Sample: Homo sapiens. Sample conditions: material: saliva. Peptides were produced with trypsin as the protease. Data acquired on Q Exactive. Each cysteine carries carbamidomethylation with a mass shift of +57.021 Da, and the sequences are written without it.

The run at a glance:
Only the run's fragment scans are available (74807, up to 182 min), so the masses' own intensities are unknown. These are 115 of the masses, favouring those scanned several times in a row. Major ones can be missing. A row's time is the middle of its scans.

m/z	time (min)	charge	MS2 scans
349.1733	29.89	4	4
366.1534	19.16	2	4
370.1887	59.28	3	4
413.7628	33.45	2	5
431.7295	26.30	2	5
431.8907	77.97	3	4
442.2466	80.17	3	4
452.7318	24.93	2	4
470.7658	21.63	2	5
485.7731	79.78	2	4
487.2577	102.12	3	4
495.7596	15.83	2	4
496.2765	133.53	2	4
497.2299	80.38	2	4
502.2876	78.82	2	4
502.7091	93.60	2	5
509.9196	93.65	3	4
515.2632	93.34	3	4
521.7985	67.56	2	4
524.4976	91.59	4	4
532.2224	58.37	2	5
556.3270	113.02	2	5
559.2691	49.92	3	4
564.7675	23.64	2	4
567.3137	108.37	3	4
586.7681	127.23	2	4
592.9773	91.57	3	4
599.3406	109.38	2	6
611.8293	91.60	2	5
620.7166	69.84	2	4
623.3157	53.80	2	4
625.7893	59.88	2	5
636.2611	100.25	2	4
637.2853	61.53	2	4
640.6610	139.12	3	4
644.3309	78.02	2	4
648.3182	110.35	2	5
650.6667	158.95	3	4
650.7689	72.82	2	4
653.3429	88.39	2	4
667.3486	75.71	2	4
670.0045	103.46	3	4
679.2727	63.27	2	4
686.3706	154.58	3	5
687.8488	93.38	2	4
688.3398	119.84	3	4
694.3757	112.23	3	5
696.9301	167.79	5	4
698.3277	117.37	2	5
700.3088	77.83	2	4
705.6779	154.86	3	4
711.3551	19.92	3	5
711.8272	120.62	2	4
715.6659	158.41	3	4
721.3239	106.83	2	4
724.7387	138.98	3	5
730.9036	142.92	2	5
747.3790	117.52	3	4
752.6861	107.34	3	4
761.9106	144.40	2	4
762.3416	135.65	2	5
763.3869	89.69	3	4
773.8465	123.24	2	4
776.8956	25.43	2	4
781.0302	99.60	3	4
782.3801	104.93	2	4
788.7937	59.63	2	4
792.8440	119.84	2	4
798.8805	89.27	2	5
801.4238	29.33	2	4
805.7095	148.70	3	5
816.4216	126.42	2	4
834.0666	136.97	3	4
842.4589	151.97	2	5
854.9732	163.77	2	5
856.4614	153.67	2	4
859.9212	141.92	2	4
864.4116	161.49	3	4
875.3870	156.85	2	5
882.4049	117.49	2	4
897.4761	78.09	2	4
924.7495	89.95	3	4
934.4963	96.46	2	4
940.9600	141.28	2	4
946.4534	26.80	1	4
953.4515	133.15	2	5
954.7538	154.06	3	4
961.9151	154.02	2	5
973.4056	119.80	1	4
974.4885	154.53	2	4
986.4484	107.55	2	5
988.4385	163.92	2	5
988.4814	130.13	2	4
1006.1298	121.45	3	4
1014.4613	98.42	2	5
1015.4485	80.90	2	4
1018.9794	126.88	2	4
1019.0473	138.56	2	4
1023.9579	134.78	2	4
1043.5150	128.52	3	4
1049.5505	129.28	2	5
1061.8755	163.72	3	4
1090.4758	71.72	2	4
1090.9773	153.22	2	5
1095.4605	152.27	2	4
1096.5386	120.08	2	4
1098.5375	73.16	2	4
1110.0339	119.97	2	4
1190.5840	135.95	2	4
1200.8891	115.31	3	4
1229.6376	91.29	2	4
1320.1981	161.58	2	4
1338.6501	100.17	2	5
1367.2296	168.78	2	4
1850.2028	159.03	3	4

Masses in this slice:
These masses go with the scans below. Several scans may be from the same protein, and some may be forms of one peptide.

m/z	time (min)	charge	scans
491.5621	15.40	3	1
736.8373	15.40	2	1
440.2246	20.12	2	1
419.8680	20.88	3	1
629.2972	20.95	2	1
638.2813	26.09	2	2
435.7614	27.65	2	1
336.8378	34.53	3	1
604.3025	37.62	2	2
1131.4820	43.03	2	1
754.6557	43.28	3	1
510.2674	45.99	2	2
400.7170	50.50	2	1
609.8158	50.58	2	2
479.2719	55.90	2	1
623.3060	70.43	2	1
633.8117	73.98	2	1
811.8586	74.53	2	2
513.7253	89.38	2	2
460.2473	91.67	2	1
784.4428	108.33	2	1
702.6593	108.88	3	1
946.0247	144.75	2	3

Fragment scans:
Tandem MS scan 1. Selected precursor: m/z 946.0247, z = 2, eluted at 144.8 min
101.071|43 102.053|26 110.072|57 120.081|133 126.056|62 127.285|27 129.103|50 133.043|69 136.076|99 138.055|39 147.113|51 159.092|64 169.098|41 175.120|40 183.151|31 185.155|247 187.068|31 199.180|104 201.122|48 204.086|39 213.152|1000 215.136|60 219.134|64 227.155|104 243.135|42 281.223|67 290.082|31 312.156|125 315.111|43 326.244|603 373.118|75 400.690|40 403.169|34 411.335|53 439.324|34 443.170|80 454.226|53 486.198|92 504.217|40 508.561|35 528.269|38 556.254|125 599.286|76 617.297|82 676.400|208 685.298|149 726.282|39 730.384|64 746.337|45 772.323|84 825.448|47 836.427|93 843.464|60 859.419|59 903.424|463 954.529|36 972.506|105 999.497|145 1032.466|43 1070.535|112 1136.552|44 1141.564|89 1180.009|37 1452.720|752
Fragment ions:
y1 147.113
y6 676.400
y7 836.427
y8 999.497
y9 1070.535
y10 1141.564
y13 1452.720
b3 326.244
b4 439.324
y1-H2O 129.103
a4 411.335
PDV internal 312.156
PDVAA internal 454.226
PDVAAY internal 617.297
immonium C(cam) 133.043
immonium Y 136.076
Candidates:
1) LVLIPDVAAYCPAYVVK: 99%
From: IgGFc-binding protein (FCGBP, Q9Y6R7)

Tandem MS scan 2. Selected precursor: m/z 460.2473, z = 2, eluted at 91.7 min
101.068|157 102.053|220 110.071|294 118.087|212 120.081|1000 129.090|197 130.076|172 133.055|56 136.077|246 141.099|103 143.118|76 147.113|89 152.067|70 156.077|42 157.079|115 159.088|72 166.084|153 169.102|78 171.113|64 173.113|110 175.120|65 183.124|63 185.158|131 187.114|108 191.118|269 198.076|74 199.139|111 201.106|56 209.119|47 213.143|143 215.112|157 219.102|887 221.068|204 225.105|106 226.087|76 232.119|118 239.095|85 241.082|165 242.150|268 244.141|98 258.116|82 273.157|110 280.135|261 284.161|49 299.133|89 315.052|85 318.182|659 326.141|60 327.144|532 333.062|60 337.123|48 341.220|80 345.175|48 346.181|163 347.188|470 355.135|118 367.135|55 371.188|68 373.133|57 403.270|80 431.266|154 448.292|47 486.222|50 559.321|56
Fragment ions:
y1 118.087
b3 318.182
b4 431.266
b5 559.321
a2 191.118
a4 403.270
VLQ internal 341.220
immonium F 120.081
Candidates:
1) FAVLQENV: 50%
From: IgGFc-binding protein (FCGBP, Q9Y6R7), if the peptide is right

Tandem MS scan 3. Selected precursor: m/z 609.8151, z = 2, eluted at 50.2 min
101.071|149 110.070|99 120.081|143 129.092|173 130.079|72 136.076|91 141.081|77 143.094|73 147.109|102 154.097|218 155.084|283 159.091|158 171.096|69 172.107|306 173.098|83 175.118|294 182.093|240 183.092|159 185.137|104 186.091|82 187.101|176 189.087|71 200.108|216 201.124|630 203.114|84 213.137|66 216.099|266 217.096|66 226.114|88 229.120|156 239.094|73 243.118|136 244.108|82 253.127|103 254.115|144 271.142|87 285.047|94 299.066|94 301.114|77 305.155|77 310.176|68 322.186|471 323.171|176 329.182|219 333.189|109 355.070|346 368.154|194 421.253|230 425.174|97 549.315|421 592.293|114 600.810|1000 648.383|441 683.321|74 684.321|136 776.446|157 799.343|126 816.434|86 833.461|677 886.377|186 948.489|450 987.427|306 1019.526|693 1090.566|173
Fragment ions:
y1 175.118
y2 322.186
y3 421.253
y4 549.315
y5 648.383
y6 776.446
y7 833.461
y8 948.489
y9 1019.526
y10 1090.566
b3 271.142
y7-NH3 816.434
b2-H2O 182.093
b3-H2O 253.127
b3-NH3 254.115
b4-H2O 368.154
b5-H2O 425.174
a1 101.071
a2 172.107
p-H2O++ 600.810
DGQ internal 301.114
immonium F 120.081
Candidates:
1) QAADGQVQVFR: 99%
From: IgGFc-binding protein (FCGBP, Q9Y6R7)

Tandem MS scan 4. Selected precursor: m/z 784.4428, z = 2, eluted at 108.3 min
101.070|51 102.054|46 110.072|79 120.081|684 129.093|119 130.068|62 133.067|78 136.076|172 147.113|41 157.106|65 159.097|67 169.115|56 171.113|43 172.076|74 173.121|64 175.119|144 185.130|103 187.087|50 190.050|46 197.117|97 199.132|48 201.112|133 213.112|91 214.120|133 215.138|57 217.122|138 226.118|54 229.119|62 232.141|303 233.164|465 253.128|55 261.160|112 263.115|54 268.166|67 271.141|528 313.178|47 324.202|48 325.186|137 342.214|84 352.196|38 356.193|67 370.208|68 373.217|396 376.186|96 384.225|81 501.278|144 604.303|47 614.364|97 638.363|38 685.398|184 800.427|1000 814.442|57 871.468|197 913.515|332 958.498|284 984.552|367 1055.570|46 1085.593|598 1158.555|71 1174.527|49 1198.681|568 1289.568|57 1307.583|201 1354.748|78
Fragment ions:
y1 175.119
y2 232.141
y6 604.303
y8 800.427
y9 913.515
y10 984.552
y11 1085.593
y12 1198.681
b2 214.120
b3 271.141
b4 370.208
b3-H2O 253.128
b4-H2O 352.196
b7-NH3 638.363
a4 342.214
VA internal 171.113
AL internal 185.130
LT internal 215.138
NGVL internal 384.225
Candidates:
1) VNGVLTALPVSVADGR: 99%
From: IgGFc-binding protein (FCGBP, Q9Y6R7)

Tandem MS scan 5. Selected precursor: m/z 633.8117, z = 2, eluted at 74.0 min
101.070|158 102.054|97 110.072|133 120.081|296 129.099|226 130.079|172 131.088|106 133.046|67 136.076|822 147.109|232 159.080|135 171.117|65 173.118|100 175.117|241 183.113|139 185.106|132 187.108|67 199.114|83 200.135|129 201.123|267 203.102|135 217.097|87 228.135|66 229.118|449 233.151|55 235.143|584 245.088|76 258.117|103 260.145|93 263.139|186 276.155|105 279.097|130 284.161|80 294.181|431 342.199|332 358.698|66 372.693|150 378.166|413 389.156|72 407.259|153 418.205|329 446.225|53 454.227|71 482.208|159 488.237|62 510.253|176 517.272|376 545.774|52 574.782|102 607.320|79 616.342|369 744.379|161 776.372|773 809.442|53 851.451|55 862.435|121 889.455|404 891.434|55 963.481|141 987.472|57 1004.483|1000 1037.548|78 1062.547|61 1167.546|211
Fragment ions:
y1 175.117
y4 418.205
y5 517.272
y6 616.342
y7 776.372
y8 889.455
y9 1004.483
y10 1167.546
b2 263.139
b3 378.166
a2 235.143
DL-CO internal 201.123
DL internal 229.118
YD internal 279.097
immonium E 102.054
immonium Y 136.076
Candidates:
1) VYDLCVVGGER: 99%
From: IgGFc-binding protein (FCGBP, Q9Y6R7)

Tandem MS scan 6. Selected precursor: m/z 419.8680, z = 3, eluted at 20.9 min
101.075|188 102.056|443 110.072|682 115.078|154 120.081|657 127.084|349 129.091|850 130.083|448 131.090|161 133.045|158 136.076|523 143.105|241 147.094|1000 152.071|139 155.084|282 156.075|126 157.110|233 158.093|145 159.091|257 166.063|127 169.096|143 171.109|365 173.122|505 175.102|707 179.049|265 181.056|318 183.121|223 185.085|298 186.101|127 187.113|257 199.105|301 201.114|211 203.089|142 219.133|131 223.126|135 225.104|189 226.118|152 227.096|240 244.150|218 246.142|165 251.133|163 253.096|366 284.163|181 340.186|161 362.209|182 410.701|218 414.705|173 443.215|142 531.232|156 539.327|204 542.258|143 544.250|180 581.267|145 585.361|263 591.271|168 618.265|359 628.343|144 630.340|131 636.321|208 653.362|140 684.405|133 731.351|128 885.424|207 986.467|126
Fragment ions:
y4 531.232
y5 618.265
y6 731.351
y7++ 414.705
y8 885.424
y8++ 443.215
y9 986.467
y10++ 542.258
immonium H 110.072
Candidates:
1) SSPTGPLSSCHK: 90%
From: IgGFc-binding protein (FCGBP, Q9Y6R7)

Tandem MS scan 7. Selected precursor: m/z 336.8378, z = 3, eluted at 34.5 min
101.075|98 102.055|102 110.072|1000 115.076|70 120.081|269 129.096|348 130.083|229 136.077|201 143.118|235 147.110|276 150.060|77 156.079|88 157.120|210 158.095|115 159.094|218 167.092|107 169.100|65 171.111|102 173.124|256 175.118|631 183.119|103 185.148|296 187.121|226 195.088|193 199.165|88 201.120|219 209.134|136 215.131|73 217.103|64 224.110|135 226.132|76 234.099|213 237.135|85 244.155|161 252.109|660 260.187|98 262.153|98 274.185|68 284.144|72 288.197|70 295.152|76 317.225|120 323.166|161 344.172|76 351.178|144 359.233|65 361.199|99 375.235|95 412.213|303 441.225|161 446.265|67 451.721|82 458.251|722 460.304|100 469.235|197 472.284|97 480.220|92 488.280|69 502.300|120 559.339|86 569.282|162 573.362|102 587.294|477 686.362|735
Fragment ions:
y1 175.118
y2 361.199
y3 458.251
y4 587.294
y5 686.362
y6++ 412.213
y8++ 469.235
y2-NH3 344.172
y3-NH3 441.225
y4-H2O 569.282
a3 158.095
GH-CO internal 167.092
GH internal 195.088
HV internal 237.135
GGH internal 252.109
GGHV internal 351.178
immonium E 102.055
immonium H 110.072
immonium W 159.094
Candidates:
1) AGGHVEPWR: 99%
From: IgGFc-binding protein (FCGBP, Q9Y6R7)

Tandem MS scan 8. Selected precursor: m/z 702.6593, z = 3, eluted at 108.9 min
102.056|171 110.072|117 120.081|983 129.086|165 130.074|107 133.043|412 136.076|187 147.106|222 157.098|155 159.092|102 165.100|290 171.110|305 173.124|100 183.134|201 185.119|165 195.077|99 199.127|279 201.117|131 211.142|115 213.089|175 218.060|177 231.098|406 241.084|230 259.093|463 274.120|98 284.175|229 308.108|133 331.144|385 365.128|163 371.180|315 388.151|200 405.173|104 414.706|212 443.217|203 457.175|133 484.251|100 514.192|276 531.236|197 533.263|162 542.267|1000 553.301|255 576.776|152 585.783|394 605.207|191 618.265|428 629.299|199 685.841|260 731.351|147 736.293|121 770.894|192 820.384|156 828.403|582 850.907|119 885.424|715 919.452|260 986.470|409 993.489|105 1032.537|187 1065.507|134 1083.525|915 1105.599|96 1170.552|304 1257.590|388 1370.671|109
Against scan 6, the neutral mass is about 848.37 Da heavier. The peaks in common include that scan's y4, y5, y6, y7++, y8, y8++, y9 and y10++.
Fragment ions:
y2 284.175
y4 531.236
y5 618.265
y6 731.351
y7 828.403
y7++ 414.706
y8 885.424
y8++ 443.217
y9 986.470
y10 1083.525
y10++ 542.267
y11 1170.552
y11++ 585.783
y12 1257.590
y12++ 629.299
y13 1370.671
y13++ 685.841
y15++ 770.894
y16++ 850.907
b2 259.093
b6 736.293
y10-H2O 1065.507
y10-H2O++ 533.263
y11-H2O++ 576.776
b2-H2O 241.084
b3-H2O 388.151
b5-H2O 605.207
a1 102.056
a2 231.098
CG internal 218.060
FC internal 308.108
CGL internal 331.144
FCG internal 365.128
PTGPLS internal 553.301
immonium H 110.072
immonium F 120.081
immonium C(cam) 133.043
Candidates:
1) EEFCGLLSSPTGPLSSCHK: 99%
From: IgGFc-binding protein (FCGBP, Q9Y6R7)

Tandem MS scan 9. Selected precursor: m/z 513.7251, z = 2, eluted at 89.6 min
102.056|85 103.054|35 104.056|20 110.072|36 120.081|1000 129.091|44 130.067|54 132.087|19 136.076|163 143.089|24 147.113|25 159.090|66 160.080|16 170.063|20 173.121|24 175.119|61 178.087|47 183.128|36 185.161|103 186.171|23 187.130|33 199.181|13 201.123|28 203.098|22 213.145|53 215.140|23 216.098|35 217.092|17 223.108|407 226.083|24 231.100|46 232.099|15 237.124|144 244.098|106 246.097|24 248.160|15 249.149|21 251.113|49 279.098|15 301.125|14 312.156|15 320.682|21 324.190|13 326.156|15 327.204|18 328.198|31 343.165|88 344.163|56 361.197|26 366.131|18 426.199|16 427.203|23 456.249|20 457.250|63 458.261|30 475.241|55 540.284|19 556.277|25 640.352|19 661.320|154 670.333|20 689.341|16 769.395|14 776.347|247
Fragment ions:
y1 175.119
y2 361.197
y3 475.241
y4 661.320
y5 776.347
b3 366.131
a2 223.108
immonium Y 136.076
immonium W 159.090
Candidates:
1) SYDWNWR: 95%
From: IgGFc-binding protein (FCGBP, Q9Y6R7)

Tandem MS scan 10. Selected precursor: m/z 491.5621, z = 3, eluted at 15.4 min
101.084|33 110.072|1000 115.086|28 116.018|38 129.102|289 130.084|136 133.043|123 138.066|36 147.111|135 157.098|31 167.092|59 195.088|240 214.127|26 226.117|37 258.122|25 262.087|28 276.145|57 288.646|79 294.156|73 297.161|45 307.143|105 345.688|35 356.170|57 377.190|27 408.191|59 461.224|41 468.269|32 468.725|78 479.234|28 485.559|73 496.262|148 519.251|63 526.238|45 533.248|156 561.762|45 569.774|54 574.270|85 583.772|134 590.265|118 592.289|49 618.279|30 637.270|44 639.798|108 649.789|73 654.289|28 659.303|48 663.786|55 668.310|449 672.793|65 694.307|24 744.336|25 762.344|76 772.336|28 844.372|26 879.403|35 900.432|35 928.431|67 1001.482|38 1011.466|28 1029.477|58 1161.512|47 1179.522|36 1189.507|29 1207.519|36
Fragment ions:
y1 147.111
y2 307.143
y3 408.191
y6 762.344
y9 1179.522
y9++ 590.265
y10++ 639.798
y11++ 668.310
b2 195.088
b3 294.156
b6++ 356.170
b8++ 468.725
b9++ 533.248
b10++ 583.772
b11++ 663.786
y1-H2O 129.102
y1-NH3 130.084
y6-H2O 744.336
y7-H2O 900.432
y9-H2O 1161.512
y11-H2O++ 659.303
b3-H2O 276.145
b4-H2O 377.190
b6-NH3 694.307
a2 167.092
p-H2O+++ 485.559
GV internal 157.098
PQ internal 226.117
TC internal 262.087
immonium H 110.072
immonium C(cam) 133.043
Candidates:
1) HGVTCRPQETCK: 99%
From: IgGFc-binding protein (FCGBP, Q9Y6R7)

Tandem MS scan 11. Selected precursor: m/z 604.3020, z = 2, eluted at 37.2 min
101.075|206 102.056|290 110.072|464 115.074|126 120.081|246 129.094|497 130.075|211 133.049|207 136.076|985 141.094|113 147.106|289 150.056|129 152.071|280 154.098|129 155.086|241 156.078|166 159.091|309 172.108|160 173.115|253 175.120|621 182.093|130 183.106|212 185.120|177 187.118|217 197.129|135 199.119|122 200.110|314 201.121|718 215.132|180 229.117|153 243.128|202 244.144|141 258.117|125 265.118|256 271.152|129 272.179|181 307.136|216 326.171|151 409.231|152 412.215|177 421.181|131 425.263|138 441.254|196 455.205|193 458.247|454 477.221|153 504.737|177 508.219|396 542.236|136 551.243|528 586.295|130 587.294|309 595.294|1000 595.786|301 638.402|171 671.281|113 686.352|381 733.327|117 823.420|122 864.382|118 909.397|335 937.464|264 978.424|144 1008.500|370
Relative to scan 7, this peptide measures about 199.10 Da heavier. Recurring here: that scan's y1, y3, y4 and y6++.
Fragment ions:
y1 175.120
y3 458.247
y4 587.294
y6 823.420
y6++ 412.215
y8 937.464
y9 1008.500
b2-H2O 182.093
b8-NH3 733.327
a2 172.108
p-H2O++ 595.294
p-NH3++ 595.786
VEP internal 326.171
immonium E 102.056
immonium H 110.072
immonium W 159.091
Candidates:
1) QAAGGHVEPWR: 99%
From: IgGFc-binding protein (FCGBP, Q9Y6R7)

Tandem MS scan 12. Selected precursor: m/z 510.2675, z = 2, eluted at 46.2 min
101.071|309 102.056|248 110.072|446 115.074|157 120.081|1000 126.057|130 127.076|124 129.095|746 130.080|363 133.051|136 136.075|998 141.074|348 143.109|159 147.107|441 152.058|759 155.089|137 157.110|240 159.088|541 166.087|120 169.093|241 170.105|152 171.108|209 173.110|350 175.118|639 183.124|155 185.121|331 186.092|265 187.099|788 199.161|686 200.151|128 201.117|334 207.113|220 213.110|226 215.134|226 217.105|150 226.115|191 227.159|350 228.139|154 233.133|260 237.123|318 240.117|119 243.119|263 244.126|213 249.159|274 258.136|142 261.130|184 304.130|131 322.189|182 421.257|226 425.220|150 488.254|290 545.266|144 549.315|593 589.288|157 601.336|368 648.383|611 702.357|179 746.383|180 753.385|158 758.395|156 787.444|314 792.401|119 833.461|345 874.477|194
Compared with scan 3, this peptide measures about 199.10 Da lighter. The peaks in common include that scan's y1, y2, y3, y4, y5 and y7.
Fragment ions:
y1 175.118
y2 322.189
y3 421.257
y4 549.315
y5 648.383
y7 833.461
y1-H2O 157.110
immonium Q 101.071
immonium F 120.081
Candidates:
1) ADGQVQVFR: 99%
From: IgGFc-binding protein (FCGBP, Q9Y6R7)

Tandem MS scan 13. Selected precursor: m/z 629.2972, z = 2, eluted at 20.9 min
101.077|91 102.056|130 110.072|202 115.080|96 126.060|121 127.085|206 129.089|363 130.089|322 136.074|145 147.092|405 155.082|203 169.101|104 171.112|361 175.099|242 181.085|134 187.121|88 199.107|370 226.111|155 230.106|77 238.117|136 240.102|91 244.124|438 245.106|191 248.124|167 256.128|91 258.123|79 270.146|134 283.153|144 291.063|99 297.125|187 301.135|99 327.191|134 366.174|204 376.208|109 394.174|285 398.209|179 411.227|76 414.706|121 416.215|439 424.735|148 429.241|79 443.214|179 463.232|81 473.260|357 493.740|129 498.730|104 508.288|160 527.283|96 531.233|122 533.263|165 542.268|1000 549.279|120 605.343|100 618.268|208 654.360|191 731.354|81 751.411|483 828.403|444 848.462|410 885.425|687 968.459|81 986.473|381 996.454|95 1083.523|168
The same neutral mass as scan 6, in a different charge state and at about the same time. Recurring here: that scan's y4, y5, y6, y7++, y8, y8++, y9 and y10++.
Fragment ions:
y4 531.233
y5 618.268
y6 731.354
y6++ 366.174
y7 828.403
y7++ 414.706
y8 885.425
y8++ 443.214
y9 986.473
y9++ 493.740
y10 1083.523
y10++ 542.268
y9-H2O 968.459
y10-H2O++ 533.263
PTG-H2O internal 238.117
PTG internal 256.128
immonium H 110.072
Candidates:
1) SSPTGPLSSCHK: 99%
From: IgGFc-binding protein (FCGBP, Q9Y6R7)

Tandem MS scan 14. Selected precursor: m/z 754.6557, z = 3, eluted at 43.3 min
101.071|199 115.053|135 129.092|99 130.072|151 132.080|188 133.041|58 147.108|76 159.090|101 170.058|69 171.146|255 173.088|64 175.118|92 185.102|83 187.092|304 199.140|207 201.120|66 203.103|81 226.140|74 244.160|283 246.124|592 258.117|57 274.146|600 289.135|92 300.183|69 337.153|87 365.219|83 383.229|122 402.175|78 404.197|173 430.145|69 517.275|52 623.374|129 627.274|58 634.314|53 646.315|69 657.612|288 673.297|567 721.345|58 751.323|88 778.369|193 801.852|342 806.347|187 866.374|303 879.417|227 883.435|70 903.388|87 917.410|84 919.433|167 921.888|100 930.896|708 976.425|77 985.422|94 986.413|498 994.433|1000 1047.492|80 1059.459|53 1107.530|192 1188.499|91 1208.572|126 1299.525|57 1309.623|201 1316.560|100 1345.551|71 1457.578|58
Fragment ions:
y3 404.197
y6 673.297
y6++ 337.153
y8 903.388
y13 1345.551
y14++ 751.323
y15++ 801.852
y16++ 866.374
y17++ 930.896
b3 402.175
b7 917.410
y17-H2O++ 921.888
y18-NH3++ 986.413
a2 246.124
immonium Q 101.071
immonium C(cam) 133.041
immonium W 159.090
Candidates:
1) SWQEETRPGCGATEPGDCPK: 90%
From: IgGFc-binding protein (FCGBP, Q9Y6R7)

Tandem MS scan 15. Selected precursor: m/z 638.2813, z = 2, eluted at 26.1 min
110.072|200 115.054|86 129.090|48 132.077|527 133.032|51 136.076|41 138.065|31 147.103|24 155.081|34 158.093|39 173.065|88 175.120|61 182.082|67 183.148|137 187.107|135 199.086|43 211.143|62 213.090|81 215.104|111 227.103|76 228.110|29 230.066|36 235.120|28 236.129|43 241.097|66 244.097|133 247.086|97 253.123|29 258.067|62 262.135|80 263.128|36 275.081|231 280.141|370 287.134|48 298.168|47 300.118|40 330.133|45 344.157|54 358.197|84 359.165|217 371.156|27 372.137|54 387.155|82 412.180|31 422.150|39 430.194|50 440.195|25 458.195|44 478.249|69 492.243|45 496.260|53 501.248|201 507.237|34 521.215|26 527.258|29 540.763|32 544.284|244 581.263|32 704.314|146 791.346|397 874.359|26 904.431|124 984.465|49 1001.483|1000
Fragment ions:
y1 175.120
y5 544.284
y6 704.314
y7 791.346
y8 904.431
y9 1001.483
y9++ 501.248
y10++ 581.263
b2 275.081
b3 372.137
y1-NH3 158.093
y3-NH3 359.165
y5-NH3 527.258
y9-NH3 984.465
y9-H2O++ 492.243
a2 247.086
PL-CO internal 183.148
PL internal 211.143
Candidates:
1) NCPLSCPANSR: 99%
From: IgGFc-binding protein (FCGBP, Q9Y6R7)

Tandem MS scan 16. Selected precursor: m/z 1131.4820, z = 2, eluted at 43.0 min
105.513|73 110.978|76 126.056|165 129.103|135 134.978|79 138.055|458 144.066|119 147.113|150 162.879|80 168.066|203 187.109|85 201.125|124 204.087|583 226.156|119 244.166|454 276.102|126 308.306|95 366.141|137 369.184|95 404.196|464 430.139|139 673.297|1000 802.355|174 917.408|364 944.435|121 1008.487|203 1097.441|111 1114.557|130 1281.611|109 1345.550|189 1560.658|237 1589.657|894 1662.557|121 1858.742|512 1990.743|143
The same neutral mass as scan 14, at another charge and at about the same time. Shared peaks include scan 14's b7, y3, y6 and y13.
Fragment ions:
y1 147.113
y2 244.166
y3 404.196
y6 673.297
y13 1345.550
b7 917.408
b14 1589.657
b17 1858.742
y1-H2O 129.103
y2-H2O 226.156
PGDC internal 430.139
Candidates:
1) SWQEETRPGCGATEPGDCPK: 90%
From: IgGFc-binding protein (FCGBP, Q9Y6R7)

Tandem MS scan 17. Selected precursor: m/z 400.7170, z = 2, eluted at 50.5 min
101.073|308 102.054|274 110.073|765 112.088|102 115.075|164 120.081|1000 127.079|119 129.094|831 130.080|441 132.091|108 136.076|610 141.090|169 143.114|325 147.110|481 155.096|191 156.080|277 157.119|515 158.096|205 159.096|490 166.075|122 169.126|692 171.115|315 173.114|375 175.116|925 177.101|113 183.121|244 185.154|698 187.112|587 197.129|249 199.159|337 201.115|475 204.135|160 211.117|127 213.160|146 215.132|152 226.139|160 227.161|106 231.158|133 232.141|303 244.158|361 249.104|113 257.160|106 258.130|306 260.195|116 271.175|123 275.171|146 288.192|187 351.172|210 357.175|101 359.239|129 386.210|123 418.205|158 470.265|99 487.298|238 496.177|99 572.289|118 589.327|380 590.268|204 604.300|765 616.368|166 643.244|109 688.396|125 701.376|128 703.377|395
Against scan 4, this peptide measures about 767.45 Da lighter. Recurring here: that scan's y1, y2 and y6.
Fragment ions:
y1 175.116
y2 232.141
y4 418.205
y6 604.300
y7 703.377
b2 197.129
immonium R-NH3 112.088
Candidates:
1) PVSVADGR: 70%
From: IgGFc-binding protein (FCGBP, Q9Y6R7), if the peptide is right

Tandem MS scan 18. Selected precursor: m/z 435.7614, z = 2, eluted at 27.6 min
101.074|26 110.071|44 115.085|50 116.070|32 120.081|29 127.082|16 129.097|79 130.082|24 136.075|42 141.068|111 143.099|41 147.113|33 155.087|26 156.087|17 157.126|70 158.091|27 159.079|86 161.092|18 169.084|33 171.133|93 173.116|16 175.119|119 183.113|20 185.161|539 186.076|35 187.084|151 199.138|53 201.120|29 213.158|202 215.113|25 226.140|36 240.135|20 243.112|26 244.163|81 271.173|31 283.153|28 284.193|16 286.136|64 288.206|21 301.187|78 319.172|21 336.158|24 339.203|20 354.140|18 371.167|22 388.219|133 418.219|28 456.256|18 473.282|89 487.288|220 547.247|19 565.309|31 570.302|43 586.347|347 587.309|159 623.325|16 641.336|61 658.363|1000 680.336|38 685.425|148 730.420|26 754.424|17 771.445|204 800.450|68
Fragment ions:
y1 175.119
y2 288.206
y4 473.282
y6 658.363
y7 771.445
b2 213.158
b3 284.193
y1-NH3 158.091
y2-NH3 271.173
y4-NH3 456.256
y5-NH3 570.302
y6-NH3 641.336
y7-NH3 754.424
b6-H2O 565.309
a2 185.161
ANGQ internal 371.167
Candidates:
1) VLANGQIR: 99%
From: IgGFc-binding protein (FCGBP, Q9Y6R7)

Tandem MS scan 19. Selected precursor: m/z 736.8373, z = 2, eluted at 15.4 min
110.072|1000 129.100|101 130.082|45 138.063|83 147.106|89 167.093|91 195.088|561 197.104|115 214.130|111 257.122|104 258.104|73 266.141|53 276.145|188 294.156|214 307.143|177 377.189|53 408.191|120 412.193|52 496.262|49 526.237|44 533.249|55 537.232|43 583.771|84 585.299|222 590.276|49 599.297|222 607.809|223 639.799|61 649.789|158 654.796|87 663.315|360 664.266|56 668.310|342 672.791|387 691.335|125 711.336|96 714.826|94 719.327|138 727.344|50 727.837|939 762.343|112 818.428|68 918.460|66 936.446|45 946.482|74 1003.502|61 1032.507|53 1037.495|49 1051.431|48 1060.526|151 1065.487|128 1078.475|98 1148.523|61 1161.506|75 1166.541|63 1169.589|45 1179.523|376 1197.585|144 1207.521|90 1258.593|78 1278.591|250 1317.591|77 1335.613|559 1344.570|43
The same neutral mass as scan 10, in a different charge state and at about the same time. The peaks in common include scan 10's b9++, b10++, y2, y3, y6, y9, y10++ and y11++.
Fragment ions:
y2 307.143
y3 408.191
y4 537.232
y6 762.343
y8 1078.475
y9 1179.523
y10 1278.591
y10++ 639.799
y11 1335.613
y11++ 668.310
b2 195.088
b3 294.156
b6 711.336
b8 936.446
b9 1065.487
b9++ 533.249
b10 1166.541
b10++ 583.771
y9-H2O 1161.506
b3-H2O 276.145
b4-H2O 377.189
b10-H2O 1148.523
a2 167.093
a9 1037.495
p-H2O++ 727.837
immonium H 110.072
Candidates:
1) HGVTCRPQETCK: 99%
From: IgGFc-binding protein (FCGBP, Q9Y6R7)

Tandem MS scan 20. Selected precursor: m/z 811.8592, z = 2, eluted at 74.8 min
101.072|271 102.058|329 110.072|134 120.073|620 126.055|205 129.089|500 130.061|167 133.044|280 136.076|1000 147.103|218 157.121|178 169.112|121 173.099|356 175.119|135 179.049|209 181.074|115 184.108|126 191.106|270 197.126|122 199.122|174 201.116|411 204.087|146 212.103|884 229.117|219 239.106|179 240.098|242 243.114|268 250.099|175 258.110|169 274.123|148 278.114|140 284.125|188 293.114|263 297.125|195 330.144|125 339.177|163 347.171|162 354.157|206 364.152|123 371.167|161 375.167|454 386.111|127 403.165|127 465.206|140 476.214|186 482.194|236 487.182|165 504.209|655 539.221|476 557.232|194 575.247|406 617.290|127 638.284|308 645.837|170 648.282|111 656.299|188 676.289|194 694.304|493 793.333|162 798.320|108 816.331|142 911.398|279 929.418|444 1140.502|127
Fragment ions:
y2 191.106
y6 694.304
b2 258.110
b6 557.232
b7 656.299
b8 816.331
b9 929.418
b11 1140.502
y4-H2O 465.206
y6-H2O 676.289
b2-H2O 240.098
b5-H2O 482.194
b6-H2O 539.221
b7-H2O 638.284
b8-H2O 798.320
b9-H2O 911.398
YEA internal 364.152
QGGQ internal 371.167
PNY internal 375.167
PNYE internal 504.209
PNYEA internal 575.247
immonium Q 101.072
immonium C(cam) 133.044
immonium Y 136.076
Candidates:
1) EQGGQGVCLPNYEAT: 99%
From: IgGFc-binding protein (FCGBP, Q9Y6R7)

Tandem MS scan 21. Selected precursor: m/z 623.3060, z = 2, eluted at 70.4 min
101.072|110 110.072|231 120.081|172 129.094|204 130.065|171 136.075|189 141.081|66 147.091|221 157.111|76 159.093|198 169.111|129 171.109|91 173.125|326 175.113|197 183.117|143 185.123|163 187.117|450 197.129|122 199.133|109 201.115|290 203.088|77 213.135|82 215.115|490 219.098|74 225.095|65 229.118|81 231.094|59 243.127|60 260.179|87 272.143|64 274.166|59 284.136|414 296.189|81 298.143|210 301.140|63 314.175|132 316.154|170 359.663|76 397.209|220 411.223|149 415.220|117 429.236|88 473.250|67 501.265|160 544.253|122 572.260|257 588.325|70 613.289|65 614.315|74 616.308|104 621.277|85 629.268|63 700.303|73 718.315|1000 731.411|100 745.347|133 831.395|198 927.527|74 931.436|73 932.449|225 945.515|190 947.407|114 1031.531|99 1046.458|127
Fragment ions:
y3 284.136
y7 718.315
y7++ 359.663
y8 831.395
y9 932.449
y10 1031.531
b3 314.175
b4 415.220
y7-H2O 700.303
b4-H2O 397.209
p-H2O++ 614.315
DVT-H2O internal 298.143
DVT internal 316.154
DVTL internal 429.236
PSSYHG internal 629.268
immonium H 110.072
immonium Y 136.075
Candidates:
1) VDVTLPSSYHGA: 70%
From: IgGFc-binding protein (FCGBP, Q9Y6R7), if the peptide is right

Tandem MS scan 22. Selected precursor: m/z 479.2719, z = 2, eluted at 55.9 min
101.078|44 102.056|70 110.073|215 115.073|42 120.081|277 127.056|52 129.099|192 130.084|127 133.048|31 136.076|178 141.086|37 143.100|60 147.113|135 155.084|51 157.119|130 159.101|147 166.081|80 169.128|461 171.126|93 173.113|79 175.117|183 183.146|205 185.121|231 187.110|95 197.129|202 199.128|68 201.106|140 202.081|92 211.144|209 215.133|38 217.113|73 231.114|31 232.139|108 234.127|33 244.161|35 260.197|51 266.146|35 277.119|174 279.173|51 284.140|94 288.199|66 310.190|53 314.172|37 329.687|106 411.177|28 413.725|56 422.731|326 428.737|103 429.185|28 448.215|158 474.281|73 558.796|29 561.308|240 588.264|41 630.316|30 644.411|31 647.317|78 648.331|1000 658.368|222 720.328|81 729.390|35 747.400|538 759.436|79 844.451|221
Fragment ions:
y1 175.117
y2 232.139
y4 448.215
y6 648.331
y7 747.400
y8 844.451
y8++ 422.731
b2 211.144
y6-H2O 630.316
y7-H2O 729.390
y8-H2O++ 413.725
a2 183.146
immonium E 102.056
Candidates:
1) LPVSLSEGR: 99%
From: IgGFc-binding protein (FCGBP, Q9Y6R7)

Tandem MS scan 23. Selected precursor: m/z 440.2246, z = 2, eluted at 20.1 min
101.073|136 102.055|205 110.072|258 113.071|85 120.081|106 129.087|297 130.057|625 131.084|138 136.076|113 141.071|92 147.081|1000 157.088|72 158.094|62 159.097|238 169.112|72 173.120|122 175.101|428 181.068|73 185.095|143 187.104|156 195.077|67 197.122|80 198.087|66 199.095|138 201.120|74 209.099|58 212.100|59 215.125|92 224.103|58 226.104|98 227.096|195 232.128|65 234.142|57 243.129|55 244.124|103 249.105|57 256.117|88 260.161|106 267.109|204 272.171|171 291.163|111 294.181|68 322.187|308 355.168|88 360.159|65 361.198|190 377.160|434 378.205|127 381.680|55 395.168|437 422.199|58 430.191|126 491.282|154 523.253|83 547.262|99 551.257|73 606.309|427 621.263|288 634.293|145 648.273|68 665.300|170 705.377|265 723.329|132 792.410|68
Fragment ions:
y2 234.142
y3 291.163
y5 491.282
y6 606.309
y7 705.377
y8 792.410
Candidates:
1) SSVDLSGSK: 90%
From: IgGFc-binding protein (FCGBP, Q9Y6R7)

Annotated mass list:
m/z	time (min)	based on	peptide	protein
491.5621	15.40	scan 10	HGVTCRPQETCK	FCGBP
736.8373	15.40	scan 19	HGVTCRPQETCK	FCGBP
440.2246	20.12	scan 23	SSVDLSGSK	FCGBP
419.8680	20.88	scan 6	SSPTGPLSSCHK	FCGBP
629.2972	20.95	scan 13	SSPTGPLSSCHK	FCGBP
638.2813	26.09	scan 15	NCPLSCPANSR	FCGBP
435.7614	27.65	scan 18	VLANGQIR	FCGBP
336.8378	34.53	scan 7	AGGHVEPWR	FCGBP
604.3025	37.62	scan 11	QAAGGHVEPWR	FCGBP
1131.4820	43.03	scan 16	SWQEETRPGCGATEPGDCPK	FCGBP
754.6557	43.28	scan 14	SWQEETRPGCGATEPGDCPK	FCGBP
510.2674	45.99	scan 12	ADGQVQVFR	FCGBP
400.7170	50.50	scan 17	PVSVADGR (uncertain)	FCGBP, if the peptide is right
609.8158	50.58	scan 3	QAADGQVQVFR	FCGBP
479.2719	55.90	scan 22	LPVSLSEGR	FCGBP
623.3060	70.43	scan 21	VDVTLPSSYHGA (uncertain)	FCGBP, if the peptide is right
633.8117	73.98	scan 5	VYDLCVVGGER	FCGBP
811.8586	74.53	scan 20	EQGGQGVCLPNYEAT	FCGBP
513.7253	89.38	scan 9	SYDWNWR	FCGBP
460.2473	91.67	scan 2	FAVLQENV (only a guess)	FCGBP, if the peptide is right
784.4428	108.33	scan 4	VNGVLTALPVSVADGR	FCGBP
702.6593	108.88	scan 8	EEFCGLLSSPTGPLSSCHK	FCGBP
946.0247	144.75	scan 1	LVLIPDVAAYCPAYVVK	FCGBP

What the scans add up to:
- Scans 1, 3, 4, 5, 6, 7, 8, 9, 10, 11, 12, 13, 14, 15, 16, 18, 19, 20, 22 and 23: 17 peptides of IgGFc-binding protein (FCGBP, Q9Y6R7). These scans cover residues 205-213, 333-349, 559-567, 701-711, 740-750, 954-964, 1031-1050, 1341-1348, 1458-1476, 1513-1523, 1646-1672, 1756-1771 and 1792-1798 of its 5405 residues. Scans 2, 17 and 21 may belong here too.